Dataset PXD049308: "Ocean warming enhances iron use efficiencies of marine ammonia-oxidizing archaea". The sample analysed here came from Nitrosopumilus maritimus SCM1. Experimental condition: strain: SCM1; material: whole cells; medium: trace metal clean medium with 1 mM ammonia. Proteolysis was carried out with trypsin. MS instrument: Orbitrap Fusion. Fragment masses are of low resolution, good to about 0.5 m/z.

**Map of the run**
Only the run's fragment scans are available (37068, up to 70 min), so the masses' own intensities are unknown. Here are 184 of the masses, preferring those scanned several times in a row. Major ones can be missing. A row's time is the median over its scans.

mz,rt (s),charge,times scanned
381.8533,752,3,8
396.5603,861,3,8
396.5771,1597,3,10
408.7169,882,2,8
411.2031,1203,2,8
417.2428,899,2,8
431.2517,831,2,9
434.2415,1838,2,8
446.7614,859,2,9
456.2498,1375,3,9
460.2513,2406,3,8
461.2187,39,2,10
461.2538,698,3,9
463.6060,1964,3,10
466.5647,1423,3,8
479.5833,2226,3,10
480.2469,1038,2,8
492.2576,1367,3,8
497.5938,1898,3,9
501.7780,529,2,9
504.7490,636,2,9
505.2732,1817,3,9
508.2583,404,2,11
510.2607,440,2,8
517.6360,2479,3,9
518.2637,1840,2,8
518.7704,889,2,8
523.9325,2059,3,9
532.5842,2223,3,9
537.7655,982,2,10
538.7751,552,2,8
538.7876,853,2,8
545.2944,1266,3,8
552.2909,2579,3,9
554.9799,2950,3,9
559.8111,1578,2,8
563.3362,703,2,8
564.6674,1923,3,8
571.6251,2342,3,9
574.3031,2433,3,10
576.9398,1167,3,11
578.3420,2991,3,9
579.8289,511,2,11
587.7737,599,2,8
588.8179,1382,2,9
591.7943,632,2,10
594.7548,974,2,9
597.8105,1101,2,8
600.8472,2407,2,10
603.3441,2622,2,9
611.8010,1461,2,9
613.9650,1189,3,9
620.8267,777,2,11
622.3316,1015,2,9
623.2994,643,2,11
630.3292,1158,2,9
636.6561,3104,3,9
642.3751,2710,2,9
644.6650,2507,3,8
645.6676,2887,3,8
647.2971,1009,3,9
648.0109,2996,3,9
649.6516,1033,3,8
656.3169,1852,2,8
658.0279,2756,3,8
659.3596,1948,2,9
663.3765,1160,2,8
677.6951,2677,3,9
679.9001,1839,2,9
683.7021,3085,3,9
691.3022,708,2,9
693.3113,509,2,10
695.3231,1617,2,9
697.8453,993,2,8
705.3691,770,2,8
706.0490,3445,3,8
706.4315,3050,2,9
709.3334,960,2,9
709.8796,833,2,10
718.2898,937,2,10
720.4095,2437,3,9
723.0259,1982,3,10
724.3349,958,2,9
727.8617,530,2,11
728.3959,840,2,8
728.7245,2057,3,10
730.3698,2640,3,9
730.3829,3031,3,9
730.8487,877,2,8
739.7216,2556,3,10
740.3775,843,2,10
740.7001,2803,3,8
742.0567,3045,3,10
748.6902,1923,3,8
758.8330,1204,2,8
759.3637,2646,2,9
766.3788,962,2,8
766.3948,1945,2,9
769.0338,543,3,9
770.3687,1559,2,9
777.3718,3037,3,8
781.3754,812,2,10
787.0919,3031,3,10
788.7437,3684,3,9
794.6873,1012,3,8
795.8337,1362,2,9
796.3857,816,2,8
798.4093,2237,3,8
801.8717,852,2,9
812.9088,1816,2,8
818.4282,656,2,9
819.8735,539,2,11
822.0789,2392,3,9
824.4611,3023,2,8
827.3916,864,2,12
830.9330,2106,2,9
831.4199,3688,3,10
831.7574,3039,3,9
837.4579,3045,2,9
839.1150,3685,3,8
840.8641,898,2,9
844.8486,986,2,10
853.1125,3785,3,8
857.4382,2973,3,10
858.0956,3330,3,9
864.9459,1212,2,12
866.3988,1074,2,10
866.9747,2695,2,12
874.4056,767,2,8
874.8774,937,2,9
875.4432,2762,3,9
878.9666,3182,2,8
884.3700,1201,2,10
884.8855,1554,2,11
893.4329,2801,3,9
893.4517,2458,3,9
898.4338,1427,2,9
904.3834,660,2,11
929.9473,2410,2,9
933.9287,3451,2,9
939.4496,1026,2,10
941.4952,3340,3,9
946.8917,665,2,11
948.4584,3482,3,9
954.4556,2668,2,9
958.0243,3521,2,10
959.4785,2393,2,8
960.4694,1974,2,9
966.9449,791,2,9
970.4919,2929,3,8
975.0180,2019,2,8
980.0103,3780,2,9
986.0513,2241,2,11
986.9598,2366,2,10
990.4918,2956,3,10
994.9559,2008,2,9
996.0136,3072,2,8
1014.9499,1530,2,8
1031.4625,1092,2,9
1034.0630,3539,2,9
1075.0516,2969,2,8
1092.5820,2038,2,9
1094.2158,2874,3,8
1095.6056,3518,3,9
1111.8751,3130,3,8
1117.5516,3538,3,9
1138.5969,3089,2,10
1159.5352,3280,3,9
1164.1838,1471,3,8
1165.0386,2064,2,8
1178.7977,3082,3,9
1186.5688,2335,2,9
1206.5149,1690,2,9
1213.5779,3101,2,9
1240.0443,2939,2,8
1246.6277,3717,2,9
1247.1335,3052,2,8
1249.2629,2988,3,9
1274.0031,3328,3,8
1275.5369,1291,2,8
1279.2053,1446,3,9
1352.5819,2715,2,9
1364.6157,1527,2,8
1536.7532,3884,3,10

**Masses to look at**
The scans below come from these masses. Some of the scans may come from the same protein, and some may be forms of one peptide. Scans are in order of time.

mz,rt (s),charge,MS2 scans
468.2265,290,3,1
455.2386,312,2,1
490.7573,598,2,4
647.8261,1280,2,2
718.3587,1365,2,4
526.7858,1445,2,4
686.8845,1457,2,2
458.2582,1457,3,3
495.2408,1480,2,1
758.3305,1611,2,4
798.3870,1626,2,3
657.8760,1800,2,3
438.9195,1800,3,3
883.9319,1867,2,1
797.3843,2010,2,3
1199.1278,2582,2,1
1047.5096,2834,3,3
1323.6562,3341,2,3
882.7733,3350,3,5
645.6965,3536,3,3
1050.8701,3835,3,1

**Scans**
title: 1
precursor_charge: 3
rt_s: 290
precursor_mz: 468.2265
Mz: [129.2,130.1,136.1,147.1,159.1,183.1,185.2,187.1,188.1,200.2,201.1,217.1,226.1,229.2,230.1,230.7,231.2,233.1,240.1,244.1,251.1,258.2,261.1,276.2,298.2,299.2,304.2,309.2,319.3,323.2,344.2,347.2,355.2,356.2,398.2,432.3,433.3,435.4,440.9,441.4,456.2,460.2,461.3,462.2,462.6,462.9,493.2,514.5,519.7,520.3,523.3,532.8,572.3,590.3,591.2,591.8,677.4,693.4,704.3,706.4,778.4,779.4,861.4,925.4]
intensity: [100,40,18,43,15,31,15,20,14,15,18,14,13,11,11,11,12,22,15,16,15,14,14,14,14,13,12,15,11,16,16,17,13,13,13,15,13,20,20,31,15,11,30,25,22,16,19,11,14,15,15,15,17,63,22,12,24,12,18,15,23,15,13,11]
Peak identities: 129.2 y1-H2O, 147.1 y1, 200.2 a2, 258.2 y2-H2O, 276.2 y2, 323.2 b3-H2O, 347.2 y3, 461.3 y4, 572.3 y5-H2O, 590.3 y5, 591.2 y5 13C, 677.4 y6, 778.4 y7, 779.4 y7 13C, 925.4 y8
Peptide: QVLHM[Oxidation]TSENAEK
Match confidence: 99%
Source protein: Vitamin B12-dependent ribonucleotide reductase (Nmar_1627, A9A645)

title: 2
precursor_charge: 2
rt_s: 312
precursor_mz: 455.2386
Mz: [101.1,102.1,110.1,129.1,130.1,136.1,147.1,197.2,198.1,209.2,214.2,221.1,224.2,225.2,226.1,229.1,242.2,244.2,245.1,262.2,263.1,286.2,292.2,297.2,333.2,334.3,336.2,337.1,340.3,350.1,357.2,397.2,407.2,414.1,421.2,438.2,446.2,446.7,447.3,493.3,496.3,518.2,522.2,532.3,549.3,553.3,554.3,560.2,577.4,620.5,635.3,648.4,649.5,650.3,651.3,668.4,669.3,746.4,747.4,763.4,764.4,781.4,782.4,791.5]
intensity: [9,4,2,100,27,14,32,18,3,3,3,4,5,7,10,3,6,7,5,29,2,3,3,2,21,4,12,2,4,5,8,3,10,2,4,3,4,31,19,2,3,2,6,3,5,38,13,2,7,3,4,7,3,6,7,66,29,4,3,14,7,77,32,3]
Peak identities: 101.1 a1, 129.1 y1-H2O, 136.1 imm Y, 147.1 y1, 214.2 a2, 224.2 b2-H2O, 225.2 b2-NH3, 242.2 b2, 244.2 y2-H2O, 262.2 y2, 333.2 y3, 340.3 b3-NH3, 357.2 b3, 397.2 b4-NH3, 496.3 y4, 549.3 a5, 553.3 y5, 554.3 y5 13C, 560.2 b5-NH3, 577.4 b5, 648.4 b6, 649.5 b6 13C, 650.3 y6-H2O, 651.3 y6-NH3, 668.4 y6, 669.3 y6 13C, 746.4 b7-NH3, 763.4 b7, 781.4 y7, 782.4 y7 13C
Peptide: KLDGYADK
Match confidence: 99%
Source protein: Vitamin B12-dependent ribonucleotide reductase (Nmar_1627, A9A645)

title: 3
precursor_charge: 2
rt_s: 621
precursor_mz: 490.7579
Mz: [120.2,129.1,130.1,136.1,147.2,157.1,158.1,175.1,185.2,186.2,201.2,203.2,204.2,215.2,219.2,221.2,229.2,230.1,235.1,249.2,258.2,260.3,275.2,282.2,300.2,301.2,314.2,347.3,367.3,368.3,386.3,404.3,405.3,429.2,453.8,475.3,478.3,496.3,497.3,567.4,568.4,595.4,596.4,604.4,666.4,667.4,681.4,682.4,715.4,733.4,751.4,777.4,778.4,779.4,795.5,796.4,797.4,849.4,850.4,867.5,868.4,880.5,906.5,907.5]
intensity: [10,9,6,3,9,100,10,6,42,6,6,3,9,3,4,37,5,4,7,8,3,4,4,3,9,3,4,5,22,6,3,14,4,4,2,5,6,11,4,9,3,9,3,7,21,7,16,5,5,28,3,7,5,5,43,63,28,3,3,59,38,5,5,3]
Peak identities: 129.1 y1-H2O, 136.1 imm Y, 147.2 y1, 157.1 a2, 185.2 b2, 260.3 y2, 282.2 b3-H2O, 300.2 b3, 347.3 y3, 404.3 y4, 405.3 y4 13C, 567.4 y5, 568.4 y5 13C, 681.4 y6, 682.4 y6 13C, 796.4 y7, 797.4 y7 13C, 849.4 y8-H2O, 867.5 y8, 868.4 y8 13C
Peptide: IADNYGSLK
Match confidence: 99%
Source protein: Vitamin B12-dependent ribonucleotide reductase (Nmar_1627, A9A645)

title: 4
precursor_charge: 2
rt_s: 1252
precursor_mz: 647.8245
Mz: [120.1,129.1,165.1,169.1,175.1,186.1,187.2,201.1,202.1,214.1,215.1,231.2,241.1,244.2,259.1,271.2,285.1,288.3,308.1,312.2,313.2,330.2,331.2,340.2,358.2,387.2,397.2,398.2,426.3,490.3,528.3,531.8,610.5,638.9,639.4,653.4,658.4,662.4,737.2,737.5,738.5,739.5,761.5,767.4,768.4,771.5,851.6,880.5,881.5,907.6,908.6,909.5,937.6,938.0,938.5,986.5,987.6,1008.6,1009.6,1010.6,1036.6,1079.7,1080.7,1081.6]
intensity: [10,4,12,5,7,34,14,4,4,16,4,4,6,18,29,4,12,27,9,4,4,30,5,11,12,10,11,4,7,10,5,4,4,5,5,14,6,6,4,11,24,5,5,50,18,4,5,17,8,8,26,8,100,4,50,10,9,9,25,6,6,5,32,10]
Peak identities: 175.1 y1, 231.2 a4, 241.1 b4-H2O, 259.1 b4, 271.2 y2-NH3, 288.3 y2, 330.2 a5, 340.2 b5-H2O, 358.2 b5, 397.2 b6-H2O, 398.2 b6-H2O 13C, 490.3 y4, 528.3 b7, 638.9 prec-H2O²⁺, 653.4 y5, 767.4 y6, 768.4 y6 13C, 880.5 y7, 881.5 y7 13C, 937.6 y8, 1036.6 y9
Peptide: SGGGVGINYSDLR
Match confidence: 99%
Source protein: Vitamin B12-dependent ribonucleotide reductase (Nmar_1627, A9A645)

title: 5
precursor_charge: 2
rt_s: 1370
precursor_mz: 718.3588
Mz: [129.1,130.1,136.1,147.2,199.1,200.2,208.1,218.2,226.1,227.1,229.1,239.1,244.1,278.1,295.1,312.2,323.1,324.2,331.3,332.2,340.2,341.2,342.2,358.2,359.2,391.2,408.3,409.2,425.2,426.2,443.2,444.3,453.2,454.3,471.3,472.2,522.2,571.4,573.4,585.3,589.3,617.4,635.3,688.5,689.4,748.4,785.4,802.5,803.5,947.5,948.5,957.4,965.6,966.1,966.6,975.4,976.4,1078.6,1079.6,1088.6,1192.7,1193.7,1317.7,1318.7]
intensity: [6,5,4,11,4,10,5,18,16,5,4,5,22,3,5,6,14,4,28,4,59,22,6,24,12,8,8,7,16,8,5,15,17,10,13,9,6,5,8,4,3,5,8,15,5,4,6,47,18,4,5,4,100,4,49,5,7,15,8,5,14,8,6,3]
Peak identities: 129.1 y1-H2O, 136.1 imm Y, 147.2 y1, 200.2 y2-H2O, 218.2 y2, 226.1 b2-H2O, 244.1 b2, 331.3 y3, 340.2 b3-H2O, 358.2 b3, 443.2 a4, 444.3 y4, 453.2 b4-H2O, 471.3 b4, 573.4 y5, 617.4 b5-NH3, 688.5 y6, 689.4 y6 13C, 748.4 b6, 785.4 y7-NH3, 802.5 y7, 803.5 y7 13C, 947.5 y8-H2O, 948.5 y8-NH3, 965.6 y8, 975.4 b8-NH3, 1078.6 y9, 1079.6 y9 13C, 1088.6 b9-NH3, 1192.7 y10, 1193.7 y10 13C
Peptide: ENNLYNDEILAK
Match confidence: 99%
Source protein: Vitamin B12-dependent ribonucleotide reductase (Nmar_1627, A9A645)

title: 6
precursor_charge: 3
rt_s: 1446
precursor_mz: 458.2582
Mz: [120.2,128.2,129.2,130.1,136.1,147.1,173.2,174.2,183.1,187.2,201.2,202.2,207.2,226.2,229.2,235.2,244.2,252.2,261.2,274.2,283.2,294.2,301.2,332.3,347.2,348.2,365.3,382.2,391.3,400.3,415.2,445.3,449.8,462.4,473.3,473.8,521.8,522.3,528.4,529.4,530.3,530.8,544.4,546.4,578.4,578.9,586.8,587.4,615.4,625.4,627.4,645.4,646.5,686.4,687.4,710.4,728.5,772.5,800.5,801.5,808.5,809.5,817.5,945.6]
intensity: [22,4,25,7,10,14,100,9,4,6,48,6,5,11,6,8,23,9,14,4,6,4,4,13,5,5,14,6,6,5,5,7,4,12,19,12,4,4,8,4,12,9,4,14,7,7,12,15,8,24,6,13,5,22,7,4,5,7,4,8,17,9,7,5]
Peak identities: 129.2 y1-H2O, 136.1 imm Y, 147.1 y1, 173.2 a2, 183.1 b2-H2O, 201.2 b2, 244.2 y2-NH3, 261.2 y2, 332.3 y3, 400.3 a4, 445.3 y4, 473.3 y8²⁺, 528.4 y5-H2O, 530.3 y9²⁺, 546.4 y5, 586.8 y10²⁺, 645.4 y6, 646.5 y6 13C, 728.5 b6, 808.5 y7, 945.6 y8
Peptide: SLINHYVTLANK
Match confidence: 99%
Source protein: Vitamin B12-dependent ribonucleotide reductase (Nmar_1627, A9A645)

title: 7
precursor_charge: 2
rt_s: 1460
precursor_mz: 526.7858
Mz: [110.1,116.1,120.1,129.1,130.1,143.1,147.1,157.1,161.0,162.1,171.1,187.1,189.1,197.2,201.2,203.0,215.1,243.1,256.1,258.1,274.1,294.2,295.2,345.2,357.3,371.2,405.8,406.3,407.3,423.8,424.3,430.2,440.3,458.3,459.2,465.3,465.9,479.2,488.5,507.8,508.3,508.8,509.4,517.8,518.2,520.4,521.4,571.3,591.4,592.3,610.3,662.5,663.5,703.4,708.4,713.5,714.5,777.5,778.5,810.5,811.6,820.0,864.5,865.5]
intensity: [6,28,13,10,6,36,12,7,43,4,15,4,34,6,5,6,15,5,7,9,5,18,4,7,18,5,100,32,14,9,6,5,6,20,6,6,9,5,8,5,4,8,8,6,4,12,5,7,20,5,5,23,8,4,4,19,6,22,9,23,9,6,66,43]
Peak identities: 120.1 imm F, 129.1 y1-H2O, 147.1 y1, 161.0 a2, 171.1 b2-H2O, 189.1 b2, 258.1 b3-H2O, 294.2 y2, 407.3 y3, 423.8 y8-H2O²⁺, 517.8 prec-H2O²⁺, 520.4 y4, 521.4 y4 13C, 591.4 y5, 592.3 y5 13C, 662.5 y6, 663.5 y6 13C, 777.5 y7, 778.5 y7 13C, 864.5 y8, 865.5 y8 13C
Peptide: STSDAALIFK
Match confidence: 99%
Source protein: Vitamin B12-dependent ribonucleotide reductase (Nmar_1627, A9A645)

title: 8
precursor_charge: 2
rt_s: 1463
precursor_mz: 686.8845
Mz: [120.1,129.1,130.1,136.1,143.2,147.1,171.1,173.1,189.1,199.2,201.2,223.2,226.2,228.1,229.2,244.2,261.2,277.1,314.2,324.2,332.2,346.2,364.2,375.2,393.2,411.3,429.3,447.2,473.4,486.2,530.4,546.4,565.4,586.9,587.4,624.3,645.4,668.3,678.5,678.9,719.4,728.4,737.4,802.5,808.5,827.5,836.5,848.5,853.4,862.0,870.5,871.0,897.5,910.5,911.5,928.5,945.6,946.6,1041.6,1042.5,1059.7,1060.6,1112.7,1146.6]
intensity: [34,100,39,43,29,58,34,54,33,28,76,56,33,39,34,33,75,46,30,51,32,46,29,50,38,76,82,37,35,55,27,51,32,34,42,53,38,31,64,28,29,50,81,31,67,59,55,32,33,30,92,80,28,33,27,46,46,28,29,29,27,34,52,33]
Same neutral mass as scan 6, at another charge and at about the same time. Shared peaks include scan 6's y3, y5, y6, y7, y8, y8²⁺, y9²⁺ and y10²⁺.
Peak identities: 129.1 y1-H2O, 136.1 imm Y, 147.1 y1, 173.1 a2, 201.2 b2, 261.2 y2, 314.2 b3, 332.2 y3, 411.3 b4-NH3, 473.4 y8²⁺, 530.4 y9²⁺, 546.4 y5, 565.4 b5, 586.9 y10²⁺, 645.4 y6, 728.4 b6, 808.5 y7, 827.5 b7, 928.5 b8, 945.6 y8, 946.6 y8 13C, 1041.6 b9, 1042.5 y9-NH3, 1059.7 y9, 1112.7 b10
Peptide: SLINHYVTLANK
Match confidence: 99%
Source protein: Vitamin B12-dependent ribonucleotide reductase (Nmar_1627, A9A645)

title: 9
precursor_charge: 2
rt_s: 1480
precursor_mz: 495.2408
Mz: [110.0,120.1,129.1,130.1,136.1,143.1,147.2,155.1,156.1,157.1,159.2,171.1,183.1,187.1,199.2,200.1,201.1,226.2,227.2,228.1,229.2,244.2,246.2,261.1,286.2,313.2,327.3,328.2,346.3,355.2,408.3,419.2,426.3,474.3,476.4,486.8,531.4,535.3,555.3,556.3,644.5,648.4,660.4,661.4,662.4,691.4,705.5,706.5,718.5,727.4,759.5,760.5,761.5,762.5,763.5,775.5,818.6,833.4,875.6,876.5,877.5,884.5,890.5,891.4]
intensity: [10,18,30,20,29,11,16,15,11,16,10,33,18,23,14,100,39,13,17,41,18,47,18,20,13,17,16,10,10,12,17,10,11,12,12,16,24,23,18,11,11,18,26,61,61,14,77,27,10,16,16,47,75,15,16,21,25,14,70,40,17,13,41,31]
Peak identities: 120.1 imm F, 129.1 a2, 136.1 imm Y, 147.2 y1, 157.1 b2, 244.2 a3, 261.1 y2, 408.3 y3, 555.3 y4, 718.5 y5, 833.4 y6, 890.5 y7
Peptide: VGDYFFNK
Match confidence: 90%
Source protein: Vitamin B12-dependent ribonucleotide reductase (Nmar_1627, A9A645)

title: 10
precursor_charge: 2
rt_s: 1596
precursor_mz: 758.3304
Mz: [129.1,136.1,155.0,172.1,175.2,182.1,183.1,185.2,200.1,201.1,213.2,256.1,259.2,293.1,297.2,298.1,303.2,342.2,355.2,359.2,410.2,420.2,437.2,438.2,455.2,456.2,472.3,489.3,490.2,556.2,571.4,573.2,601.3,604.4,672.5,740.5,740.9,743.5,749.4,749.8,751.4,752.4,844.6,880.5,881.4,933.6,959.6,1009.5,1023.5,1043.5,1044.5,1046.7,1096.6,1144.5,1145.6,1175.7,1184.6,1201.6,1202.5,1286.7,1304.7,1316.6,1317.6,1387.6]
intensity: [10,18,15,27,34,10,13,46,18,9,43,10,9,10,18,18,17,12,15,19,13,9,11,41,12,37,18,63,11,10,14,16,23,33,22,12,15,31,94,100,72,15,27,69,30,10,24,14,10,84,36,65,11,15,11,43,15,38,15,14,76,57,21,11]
Peak identities: 136.1 imm Y, 172.1 a2, 175.2 y1, 182.1 b2-H2O, 183.1 b2-NH3, 200.1 b2, 297.2 b3-H2O, 298.1 b3-NH3, 303.2 y2, 355.2 b4-NH3, 455.2 b5-H2O, 456.2 b5-NH3, 472.3 y3-NH3, 489.3 y3, 490.2 y3 13C, 601.3 y9²⁺, 604.4 y4, 749.4 prec-H2O²⁺, 751.4 y5, 752.4 y5 13C, 880.5 y6, 881.4 y6 13C, 1009.5 b9-H2O, 1043.5 y7, 1044.5 y7 13C, 1144.5 y8, 1145.6 y8 13C, 1184.6 y9-NH3, 1201.6 y9, 1202.5 y9 13C, 1316.6 y10, 1317.6 y10 13C, 1387.6 y11
Peptide: QADGTYEFDWQR
Match confidence: 99%
Source protein: Vitamin B12-dependent ribonucleotide reductase (Nmar_1627, A9A645)

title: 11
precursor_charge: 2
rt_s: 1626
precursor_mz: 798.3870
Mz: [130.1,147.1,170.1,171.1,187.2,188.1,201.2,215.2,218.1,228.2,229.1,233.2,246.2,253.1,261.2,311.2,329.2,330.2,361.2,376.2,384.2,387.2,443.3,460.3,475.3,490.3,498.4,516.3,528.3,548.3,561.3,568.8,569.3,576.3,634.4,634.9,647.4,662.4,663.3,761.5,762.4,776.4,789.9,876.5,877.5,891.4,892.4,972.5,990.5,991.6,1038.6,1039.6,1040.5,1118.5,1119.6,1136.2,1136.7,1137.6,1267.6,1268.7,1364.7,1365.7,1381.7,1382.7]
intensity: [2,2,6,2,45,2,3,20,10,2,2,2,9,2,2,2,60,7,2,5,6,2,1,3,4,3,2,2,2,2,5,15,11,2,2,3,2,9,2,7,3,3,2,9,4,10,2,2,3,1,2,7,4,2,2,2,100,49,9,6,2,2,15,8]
Peak identities: 147.1 y1, 187.2 a2, 215.2 b2, 228.2 y2-H2O, 246.2 y2, 311.2 b3-H2O, 329.2 b3, 361.2 y3, 443.3 b4-NH3, 460.3 b4, 490.3 y4, 561.3 y5, 568.8 y10²⁺, 662.4 y6, 663.3 y6 13C, 761.5 y7, 762.4 y7 13C, 876.5 y8, 877.5 y8 13C, 1039.6 y9, 1040.5 y9 13C, 1118.5 y10-H2O, 1136.7 y10, 1137.6 y10 13C, 1267.6 y11, 1268.7 y11 13C, 1364.7 y12-NH3, 1365.7 y12-NH3 13C, 1381.7 y12, 1382.7 y12 13C
Peptide: TINMPYDVTAEDVK
Match confidence: 99%
Source protein: Vitamin B12-dependent ribonucleotide reductase (Nmar_1627, A9A645)

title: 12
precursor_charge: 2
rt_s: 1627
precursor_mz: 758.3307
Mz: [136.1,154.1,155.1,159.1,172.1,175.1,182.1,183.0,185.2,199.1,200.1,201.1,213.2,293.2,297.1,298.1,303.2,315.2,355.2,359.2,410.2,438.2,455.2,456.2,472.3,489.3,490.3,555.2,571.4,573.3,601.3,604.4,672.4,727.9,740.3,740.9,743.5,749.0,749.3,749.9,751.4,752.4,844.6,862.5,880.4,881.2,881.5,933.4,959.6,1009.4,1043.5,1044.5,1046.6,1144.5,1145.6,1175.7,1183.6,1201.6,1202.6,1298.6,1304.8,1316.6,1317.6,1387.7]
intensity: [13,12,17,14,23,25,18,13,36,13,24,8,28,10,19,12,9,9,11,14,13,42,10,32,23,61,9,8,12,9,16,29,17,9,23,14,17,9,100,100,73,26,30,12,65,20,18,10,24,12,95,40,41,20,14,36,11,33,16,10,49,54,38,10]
Same precursor as scan 10. Shared peaks include that scan's y5, y6, y7, y8, y9, y9²⁺, y10 and y11.
Peak identities: 136.1 imm Y, 159.1 imm W, 172.1 a2, 175.1 y1, 182.1 b2-H2O, 200.1 b2, 297.1 b3-H2O, 303.2 y2, 315.2 b3, 355.2 b4-NH3, 455.2 b5-H2O, 456.2 b5-NH3, 472.3 y3-NH3, 489.3 y3, 490.3 y3 13C, 601.3 y9²⁺, 604.4 y4, 749.3 prec-H2O²⁺, 751.4 y5, 752.4 y5 13C, 880.4 y6, 1009.4 b9-H2O, 1043.5 y7, 1044.5 y7 13C, 1144.5 y8, 1145.6 y8 13C, 1183.6 y9-H2O, 1201.6 y9, 1202.6 y9 13C, 1316.6 y10, 1317.6 y10 13C, 1387.7 y11
Peptide: QADGTYEFDWQR
Match confidence: 99%
Source protein: Vitamin B12-dependent ribonucleotide reductase (Nmar_1627, A9A645)

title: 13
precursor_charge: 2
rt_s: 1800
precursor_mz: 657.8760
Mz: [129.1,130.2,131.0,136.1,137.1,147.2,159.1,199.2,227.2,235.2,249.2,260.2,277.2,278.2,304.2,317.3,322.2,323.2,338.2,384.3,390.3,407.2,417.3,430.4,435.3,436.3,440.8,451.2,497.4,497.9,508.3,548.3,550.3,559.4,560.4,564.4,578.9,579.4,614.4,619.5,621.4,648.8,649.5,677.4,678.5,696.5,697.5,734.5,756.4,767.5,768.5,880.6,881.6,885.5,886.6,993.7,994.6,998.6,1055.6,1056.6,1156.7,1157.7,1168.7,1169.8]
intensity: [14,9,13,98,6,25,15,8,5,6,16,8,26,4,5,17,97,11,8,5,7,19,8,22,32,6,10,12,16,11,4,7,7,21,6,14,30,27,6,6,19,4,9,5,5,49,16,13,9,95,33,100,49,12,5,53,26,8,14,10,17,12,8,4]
Peak identities: 129.1 y1-H2O, 131.0 a2, 136.1 imm Y, 147.2 y1, 159.1 b2, 260.2 y2, 304.2 b3-H2O, 317.3 y3, 322.2 b3, 384.3 y7²⁺, 407.2 a4, 417.3 b4-H2O, 430.4 y4, 435.3 b4, 436.3 b4 13C, 440.8 y8²⁺, 497.4 y9²⁺, 548.3 b5, 559.4 y5, 560.4 y5 13C, 578.9 y10²⁺, 614.4 y11²⁺, 619.5 b6, 648.8 prec-H2O²⁺, 678.5 y6-H2O, 696.5 y6, 697.5 y6 13C, 756.4 b7, 767.5 y7, 768.5 y7 13C, 880.6 y8, 881.6 y8 13C, 885.5 b8, 886.6 b8 13C, 993.7 y9, 994.6 y9 13C, 998.6 b9, 1055.6 b10, 1056.6 b10 13C, 1156.7 y10, 1157.7 y10 13C, 1168.7 b11, 1169.8 b11 13C
Peptide: SAYLLAHEIGLK
Match confidence: 99%
Source protein: Vitamin B12-dependent ribonucleotide reductase (Nmar_1627, A9A645)

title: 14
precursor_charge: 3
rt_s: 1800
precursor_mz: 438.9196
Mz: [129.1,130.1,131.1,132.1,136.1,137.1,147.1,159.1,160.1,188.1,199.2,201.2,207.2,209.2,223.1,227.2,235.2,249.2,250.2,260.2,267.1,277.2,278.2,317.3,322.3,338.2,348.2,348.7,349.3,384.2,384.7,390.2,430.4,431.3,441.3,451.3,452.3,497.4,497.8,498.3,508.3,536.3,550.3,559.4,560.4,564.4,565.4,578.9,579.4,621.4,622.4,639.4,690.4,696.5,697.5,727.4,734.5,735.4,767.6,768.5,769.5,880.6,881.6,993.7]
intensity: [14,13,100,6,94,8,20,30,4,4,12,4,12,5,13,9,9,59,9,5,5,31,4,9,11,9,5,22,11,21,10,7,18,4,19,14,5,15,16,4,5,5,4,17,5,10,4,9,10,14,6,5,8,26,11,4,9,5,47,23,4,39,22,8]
Same neutral mass as scan 13, at another charge and at about the same time. Shared peaks include scan 13's y5, y6, y7, y7²⁺, y8, y9, y9²⁺ and y10²⁺.
Peak identities: 129.1 y1-H2O, 131.1 a2, 136.1 imm Y, 147.1 y1, 159.1 b2, 260.2 y2, 317.3 y3, 322.3 b3, 348.7 y6²⁺, 384.2 y7²⁺, 430.4 y4, 431.3 y4 13C, 497.4 y9²⁺, 559.4 y5, 560.4 y5 13C, 578.9 y10²⁺, 696.5 y6, 697.5 y6 13C, 767.6 y7, 768.5 y7 13C, 880.6 y8, 881.6 y8 13C, 993.7 y9
Peptide: SAYLLAHEIGLK
Match confidence: 99%
Source protein: Vitamin B12-dependent ribonucleotide reductase (Nmar_1627, A9A645)

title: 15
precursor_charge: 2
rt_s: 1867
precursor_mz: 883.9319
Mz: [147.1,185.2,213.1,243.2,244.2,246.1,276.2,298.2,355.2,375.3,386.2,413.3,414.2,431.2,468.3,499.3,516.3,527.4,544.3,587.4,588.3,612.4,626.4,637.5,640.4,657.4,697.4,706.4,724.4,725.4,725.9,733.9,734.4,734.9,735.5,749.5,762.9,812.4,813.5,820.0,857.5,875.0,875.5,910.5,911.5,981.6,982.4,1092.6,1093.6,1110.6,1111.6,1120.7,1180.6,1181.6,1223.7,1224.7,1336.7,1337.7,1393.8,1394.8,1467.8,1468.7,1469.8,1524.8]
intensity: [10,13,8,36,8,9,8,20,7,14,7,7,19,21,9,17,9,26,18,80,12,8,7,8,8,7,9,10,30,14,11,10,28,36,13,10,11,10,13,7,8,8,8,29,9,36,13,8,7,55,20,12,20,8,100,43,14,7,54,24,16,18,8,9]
Peak identities: 147.1 y1, 243.2 b3, 276.2 y2, 375.3 y3, 413.3 b5-H2O, 414.2 b5-NH3, 431.2 b5, 516.3 a6, 527.4 b6-NH3, 544.3 b6, 587.4 y5, 588.3 y5 13C, 612.4 y10²⁺, 640.4 b7-NH3, 657.4 b7, 706.4 y6-H2O, 724.4 y6, 725.4 y6 13C, 762.9 y13²⁺, 820.0 y14²⁺, 857.5 b9, 875.0 prec-H2O²⁺, 910.5 y7, 911.5 y7 13C, 981.6 y8, 982.4 y8 13C, 1092.6 y9-H2O, 1110.6 y9, 1111.6 y9 13C, 1180.6 b11, 1181.6 b11 13C, 1223.7 y10, 1224.7 y10 13C, 1336.7 y11, 1337.7 y11 13C, 1393.8 y12, 1394.8 y12 13C, 1524.8 y13
Peptide: GANMGIIEAWHPDVEK
Match confidence: 99%
Source protein: Vitamin B12-dependent ribonucleotide reductase (Nmar_1627, A9A645)

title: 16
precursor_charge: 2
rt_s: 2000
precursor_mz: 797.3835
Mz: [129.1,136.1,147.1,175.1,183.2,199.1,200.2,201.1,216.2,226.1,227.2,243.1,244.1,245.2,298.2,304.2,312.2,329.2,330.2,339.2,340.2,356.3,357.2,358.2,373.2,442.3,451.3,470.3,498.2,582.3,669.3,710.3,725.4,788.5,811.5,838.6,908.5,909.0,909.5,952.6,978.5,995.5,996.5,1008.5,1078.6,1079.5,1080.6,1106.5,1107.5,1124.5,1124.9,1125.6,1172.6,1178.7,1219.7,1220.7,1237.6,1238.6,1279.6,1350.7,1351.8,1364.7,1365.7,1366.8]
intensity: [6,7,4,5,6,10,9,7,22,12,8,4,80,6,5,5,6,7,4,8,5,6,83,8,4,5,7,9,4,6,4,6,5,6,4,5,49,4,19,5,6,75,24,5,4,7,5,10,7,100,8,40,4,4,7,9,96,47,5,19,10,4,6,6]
Peak identities: 175.1 y1, 216.2 a2, 226.1 b2-H2O, 244.1 b2, 304.2 y2, 329.2 a3, 339.2 b3-H2O, 357.2 b3, 358.2 b3 13C, 442.3 a4, 451.3 y3, 470.3 b4, 498.2 y8²⁺, 669.3 b6-NH3, 710.3 y5, 788.5 prec-H2O²⁺, 811.5 y6, 908.5 y7, 978.5 y8-NH3, 995.5 y8, 996.5 y8 13C, 1106.5 y9-H2O, 1124.5 y9, 1219.7 y10-H2O, 1220.7 y10-NH3, 1237.6 y10, 1238.6 y10 13C, 1350.7 y11, 1351.8 y11 13C
Peptide: NEIIESPTQMFER
Match confidence: 99%
Source protein: Vitamin B12-dependent ribonucleotide reductase (Nmar_1627, A9A645)

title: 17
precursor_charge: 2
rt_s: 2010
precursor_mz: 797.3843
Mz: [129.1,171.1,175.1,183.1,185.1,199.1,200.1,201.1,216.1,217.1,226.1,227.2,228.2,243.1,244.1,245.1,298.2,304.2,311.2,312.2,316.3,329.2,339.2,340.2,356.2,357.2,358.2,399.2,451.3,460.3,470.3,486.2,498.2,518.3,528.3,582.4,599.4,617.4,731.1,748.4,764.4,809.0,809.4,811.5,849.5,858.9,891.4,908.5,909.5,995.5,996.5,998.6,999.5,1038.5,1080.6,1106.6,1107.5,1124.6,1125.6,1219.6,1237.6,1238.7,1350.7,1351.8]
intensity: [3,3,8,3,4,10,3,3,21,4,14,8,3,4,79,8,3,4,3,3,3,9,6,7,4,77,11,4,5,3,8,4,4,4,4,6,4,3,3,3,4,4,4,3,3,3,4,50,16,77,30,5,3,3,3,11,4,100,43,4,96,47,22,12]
The same precursor as scan 16 and at about the same time. Shared peaks include scan 16's y3, y6, y7, y8, y8²⁺, y9, y10 and y11.
Peak identities: 175.1 y1, 216.1 a2, 226.1 b2-H2O, 244.1 b2, 304.2 y2, 329.2 a3, 339.2 b3-H2O, 340.2 b3-NH3, 357.2 b3, 358.2 b3 13C, 451.3 y3, 470.3 b4, 498.2 y8²⁺, 599.4 b5, 811.5 y6, 891.4 y7-NH3, 908.5 y7, 909.5 y7 13C, 995.5 y8, 996.5 y8 13C, 1106.6 y9-H2O, 1124.6 y9, 1125.6 y9 13C, 1219.6 y10-H2O, 1237.6 y10, 1238.7 y10 13C, 1350.7 y11, 1351.8 y11 13C
Peptide: NEIIESPTQMFER
Match confidence: 99%
Source protein: Vitamin B12-dependent ribonucleotide reductase (Nmar_1627, A9A645)

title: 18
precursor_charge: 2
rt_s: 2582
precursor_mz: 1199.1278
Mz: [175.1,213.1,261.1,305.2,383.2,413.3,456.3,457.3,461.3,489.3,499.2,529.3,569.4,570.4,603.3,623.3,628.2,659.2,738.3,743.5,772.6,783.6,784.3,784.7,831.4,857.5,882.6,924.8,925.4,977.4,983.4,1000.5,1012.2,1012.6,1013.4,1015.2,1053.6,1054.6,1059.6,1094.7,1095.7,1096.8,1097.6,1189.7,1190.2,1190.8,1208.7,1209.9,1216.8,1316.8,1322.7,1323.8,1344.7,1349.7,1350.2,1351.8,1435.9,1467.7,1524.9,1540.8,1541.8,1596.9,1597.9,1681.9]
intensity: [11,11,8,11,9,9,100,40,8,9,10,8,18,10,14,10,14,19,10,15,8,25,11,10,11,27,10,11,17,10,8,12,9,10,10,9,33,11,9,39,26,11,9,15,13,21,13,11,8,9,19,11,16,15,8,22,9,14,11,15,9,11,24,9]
Peak identities: 261.1 b2, 305.2 y3, 603.3 b5, 831.4 b7, 857.5 y8, 1053.6 y10, 1054.6 y10 13C, 1190.2 prec-H2O²⁺, 1216.8 y11, 1344.7 b11, 1467.7 y13, 1540.8 b13, 1541.8 b13 13C, 1681.9 y15
Peptide: FLDNIIDVNHYPVPEINVASK
Match confidence: 90%
Source protein: Vitamin B12-dependent ribonucleotide reductase (Nmar_1627, A9A645)

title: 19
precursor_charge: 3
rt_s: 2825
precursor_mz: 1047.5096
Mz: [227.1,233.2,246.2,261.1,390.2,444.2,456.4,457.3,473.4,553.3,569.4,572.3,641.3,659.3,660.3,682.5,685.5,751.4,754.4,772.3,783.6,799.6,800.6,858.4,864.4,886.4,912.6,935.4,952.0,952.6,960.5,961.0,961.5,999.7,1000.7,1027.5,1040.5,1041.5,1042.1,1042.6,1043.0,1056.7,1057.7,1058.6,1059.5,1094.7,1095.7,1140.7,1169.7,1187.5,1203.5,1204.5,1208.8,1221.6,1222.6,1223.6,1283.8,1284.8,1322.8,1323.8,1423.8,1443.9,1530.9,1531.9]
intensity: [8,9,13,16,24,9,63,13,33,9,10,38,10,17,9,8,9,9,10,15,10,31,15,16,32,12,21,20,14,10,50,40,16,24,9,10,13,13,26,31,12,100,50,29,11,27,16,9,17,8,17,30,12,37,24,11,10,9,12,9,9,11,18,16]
Peak identities: 246.2 y2, 456.4 y4-NH3, 457.3 y4-NH3 13C, 473.4 y4, 572.3 y5, 685.5 y6, 799.6 y7, 800.6 y7 13C, 858.4 b8, 912.6 y8, 960.5 y17²⁺, 999.7 y9, 1000.7 y9 13C, 1040.5 b10-H2O, 1042.1 y18²⁺, 1056.7 y10, 1057.7 y10 13C, 1169.7 y11, 1203.5 b11-H2O, 1204.5 b11-NH3, 1221.6 b11, 1222.6 b11 13C, 1283.8 y12, 1284.8 y12 13C, 1443.9 y13, 1530.9 y14, 1531.9 y14 13C
Peptide: ATNPC[Carbamidomethyl]GEQSLYPYESC[Carbamidomethyl]NLGSINLVNLVK
Match confidence: 99%
Source protein: Vitamin B12-dependent ribonucleotide reductase (Nmar_1627, A9A645)

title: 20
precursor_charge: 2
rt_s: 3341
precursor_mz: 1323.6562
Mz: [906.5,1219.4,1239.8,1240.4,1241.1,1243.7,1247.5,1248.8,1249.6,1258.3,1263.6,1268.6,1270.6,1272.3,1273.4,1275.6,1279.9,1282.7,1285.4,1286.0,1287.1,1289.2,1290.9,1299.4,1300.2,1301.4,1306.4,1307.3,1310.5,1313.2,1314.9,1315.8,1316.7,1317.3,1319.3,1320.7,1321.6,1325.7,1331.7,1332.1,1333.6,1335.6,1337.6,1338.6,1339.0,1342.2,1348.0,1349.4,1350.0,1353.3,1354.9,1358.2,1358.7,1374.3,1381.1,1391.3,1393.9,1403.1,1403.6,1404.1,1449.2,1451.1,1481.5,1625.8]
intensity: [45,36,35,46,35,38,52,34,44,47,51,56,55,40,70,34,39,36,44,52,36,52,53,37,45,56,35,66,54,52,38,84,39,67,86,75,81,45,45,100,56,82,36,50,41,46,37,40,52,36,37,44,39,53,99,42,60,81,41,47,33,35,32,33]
Peak identities: 906.5 y9, 1314.9 prec-H2O²⁺, 1320.7 y13
Peptide: SPTVEDIQDIVESTLIDSGNSDIAK
Match confidence: 60%
Alternatives: other (prob. 40%)
Source protein: Vitamin B12-dependent ribonucleotide reductase (Nmar_1627, A9A645), if the peptide is right

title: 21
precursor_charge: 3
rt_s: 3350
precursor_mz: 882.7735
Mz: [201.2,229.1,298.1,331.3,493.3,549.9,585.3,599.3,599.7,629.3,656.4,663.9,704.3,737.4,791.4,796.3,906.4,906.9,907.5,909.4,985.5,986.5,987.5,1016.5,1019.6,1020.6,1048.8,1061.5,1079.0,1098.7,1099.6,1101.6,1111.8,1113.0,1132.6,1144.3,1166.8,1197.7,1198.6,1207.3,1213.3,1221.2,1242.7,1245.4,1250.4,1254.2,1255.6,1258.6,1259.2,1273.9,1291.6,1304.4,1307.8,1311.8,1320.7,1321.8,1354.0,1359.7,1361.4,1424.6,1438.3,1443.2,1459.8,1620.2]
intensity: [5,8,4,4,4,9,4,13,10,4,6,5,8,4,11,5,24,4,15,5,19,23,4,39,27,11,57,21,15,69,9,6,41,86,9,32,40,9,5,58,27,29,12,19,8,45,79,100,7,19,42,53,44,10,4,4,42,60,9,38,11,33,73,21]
Peak identities: 201.2 y2-NH3, 331.3 y3, 493.3 b9²⁺, 549.9 b10²⁺, 599.3 b11²⁺, 629.3 b6, 663.9 b12²⁺, 704.3 y7, 791.4 y8, 906.4 y9, 985.5 b9, 1019.6 y10, 1020.6 y10 13C, 1048.8 b20-H2O²⁺, 1098.7 b10, 1099.6 b10 13C, 1132.6 y11, 1197.7 b11, 1198.6 b11 13C, 1320.7 y13, 1321.8 y13 13C
Peptide: SPTVEDIQDIVESTLIDSGNSDIAK
Match confidence: 90%
Source protein: Vitamin B12-dependent ribonucleotide reductase (Nmar_1627, A9A645)

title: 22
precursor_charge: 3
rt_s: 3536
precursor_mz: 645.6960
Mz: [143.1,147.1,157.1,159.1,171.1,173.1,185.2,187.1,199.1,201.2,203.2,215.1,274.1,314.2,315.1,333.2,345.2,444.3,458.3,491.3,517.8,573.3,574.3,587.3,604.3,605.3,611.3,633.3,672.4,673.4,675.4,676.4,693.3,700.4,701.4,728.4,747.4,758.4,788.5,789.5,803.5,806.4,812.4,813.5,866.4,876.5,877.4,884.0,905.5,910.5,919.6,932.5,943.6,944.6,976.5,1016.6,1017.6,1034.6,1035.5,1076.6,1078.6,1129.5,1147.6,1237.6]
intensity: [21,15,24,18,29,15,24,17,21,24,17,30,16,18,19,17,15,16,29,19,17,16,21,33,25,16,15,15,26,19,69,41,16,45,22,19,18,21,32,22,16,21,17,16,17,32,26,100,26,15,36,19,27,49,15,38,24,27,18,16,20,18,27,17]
Peak identities: 147.1 y1, 159.1 imm W, 215.1 a2, 315.1 y2-H2O, 333.2 y2, 491.3 y4, 517.8 b9²⁺, 574.3 b10²⁺, 587.3 y5-NH3, 604.3 y5, 675.4 y6, 693.3 b6, 788.5 y7, 806.4 b7, 919.6 b8, 1016.6 y9, 1017.6 y9 13C, 1034.6 b9, 1035.5 b9 13C, 1129.5 y10 or b10-H2O, 1147.6 b10
Peptide: EINAHQLIDLIALSAWK
Match confidence: 99%
Source protein: Vitamin B12-dependent ribonucleotide reductase (Nmar_1627, A9A645)

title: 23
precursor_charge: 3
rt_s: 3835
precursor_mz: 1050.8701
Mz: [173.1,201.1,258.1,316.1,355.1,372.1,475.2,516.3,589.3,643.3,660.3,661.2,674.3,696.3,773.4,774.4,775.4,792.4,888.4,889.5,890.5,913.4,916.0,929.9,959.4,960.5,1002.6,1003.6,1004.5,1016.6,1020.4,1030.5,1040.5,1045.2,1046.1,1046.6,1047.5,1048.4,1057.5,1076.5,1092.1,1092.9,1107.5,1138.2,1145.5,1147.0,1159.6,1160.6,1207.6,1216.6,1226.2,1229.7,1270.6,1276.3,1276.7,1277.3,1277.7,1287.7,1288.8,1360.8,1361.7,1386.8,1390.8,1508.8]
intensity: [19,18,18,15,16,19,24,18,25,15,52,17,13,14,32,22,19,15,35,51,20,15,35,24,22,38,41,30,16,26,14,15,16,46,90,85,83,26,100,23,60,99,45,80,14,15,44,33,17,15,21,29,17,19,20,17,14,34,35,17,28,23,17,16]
Peak identities: 173.1 y3²⁺, 316.1 b3, 516.3 a5, 643.3 b6, 674.3 y6, 696.3 b7-H2O, 775.4 y7, 889.5 y8, 890.5 y8 13C, 1002.6 y9, 1045.2 prec-H2O³⁺, 1046.6 b11, 1145.5 b12, 1216.6 b13, 1229.7 y11, 1288.8 b26²⁺, 1360.8 y12 or y27²⁺
Peptide: EEGDIVASTSGVASGPVSFMNIINTVTEVVK
Match confidence: 90%
Source protein: Vitamin B12-dependent ribonucleotide reductase (Nmar_1627, A9A645)

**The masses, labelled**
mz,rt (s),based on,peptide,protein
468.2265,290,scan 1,QVLHM[Oxidation]TSENAEK,Vitamin B12-dependent ribonucleotide reductase (A9A645)
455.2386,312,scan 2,KLDGYADK,Vitamin B12-dependent ribonucleotide reductase (A9A645)
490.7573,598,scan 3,IADNYGSLK,Vitamin B12-dependent ribonucleotide reductase (A9A645)
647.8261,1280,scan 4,SGGGVGINYSDLR,Vitamin B12-dependent ribonucleotide reductase (A9A645)
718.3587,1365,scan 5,ENNLYNDEILAK,Vitamin B12-dependent ribonucleotide reductase (A9A645)
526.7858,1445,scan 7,STSDAALIFK,Vitamin B12-dependent ribonucleotide reductase (A9A645)
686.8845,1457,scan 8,SLINHYVTLANK,Vitamin B12-dependent ribonucleotide reductase (A9A645)
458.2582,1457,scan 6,SLINHYVTLANK,Vitamin B12-dependent ribonucleotide reductase (A9A645)
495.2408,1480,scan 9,VGDYFFNK,Vitamin B12-dependent ribonucleotide reductase (A9A645)
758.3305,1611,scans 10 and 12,QADGTYEFDWQR,Vitamin B12-dependent ribonucleotide reductase (A9A645)
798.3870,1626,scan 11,TINMPYDVTAEDVK,Vitamin B12-dependent ribonucleotide reductase (A9A645)
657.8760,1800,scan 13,SAYLLAHEIGLK,Vitamin B12-dependent ribonucleotide reductase (A9A645)
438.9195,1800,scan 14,SAYLLAHEIGLK,Vitamin B12-dependent ribonucleotide reductase (A9A645)
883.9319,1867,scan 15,GANMGIIEAWHPDVEK,Vitamin B12-dependent ribonucleotide reductase (A9A645)
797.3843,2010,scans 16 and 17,NEIIESPTQMFER,Vitamin B12-dependent ribonucleotide reductase (A9A645)
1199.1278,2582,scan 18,FLDNIIDVNHYPVPEINVASK,Vitamin B12-dependent ribonucleotide reductase (A9A645)
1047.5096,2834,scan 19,ATNPC[Carbamidomethyl]GEQSLYPYESC[Carbamidomethyl]NLGSINLVNLVK,Vitamin B12-dependent ribonucleotide reductase (A9A645)
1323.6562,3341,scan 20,SPTVEDIQDIVESTLIDSGNSDIAK (uncertain),"Vitamin B12-dependent ribonucleotide reductase (A9A645), if the peptide is right"
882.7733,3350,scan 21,SPTVEDIQDIVESTLIDSGNSDIAK,Vitamin B12-dependent ribonucleotide reductase (A9A645)
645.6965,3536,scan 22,EINAHQLIDLIALSAWK,Vitamin B12-dependent ribonucleotide reductase (A9A645)
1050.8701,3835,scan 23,EEGDIVASTSGVASGPVSFMNIINTVTEVVK,Vitamin B12-dependent ribonucleotide reductase (A9A645)

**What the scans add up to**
- Scans 1, 2, 3, 4, 5, 6, 7, 8, 9, 10, 11, 12, 13, 14, 15, 16, 17, 18, 19, 21, 22 and 23: 18 peptides of Vitamin B12-dependent ribonucleotide reductase (Nmar_1627, A9A645). These scans cover residues 68-92, 143-155, 201-208, 213-224, 242-249, 297-350, 357-372, 421-437, 465-492, 494-505, 516-536, 689-709, 751-776 and 789-800 of its 884 residues. Scan 20 may belong here too.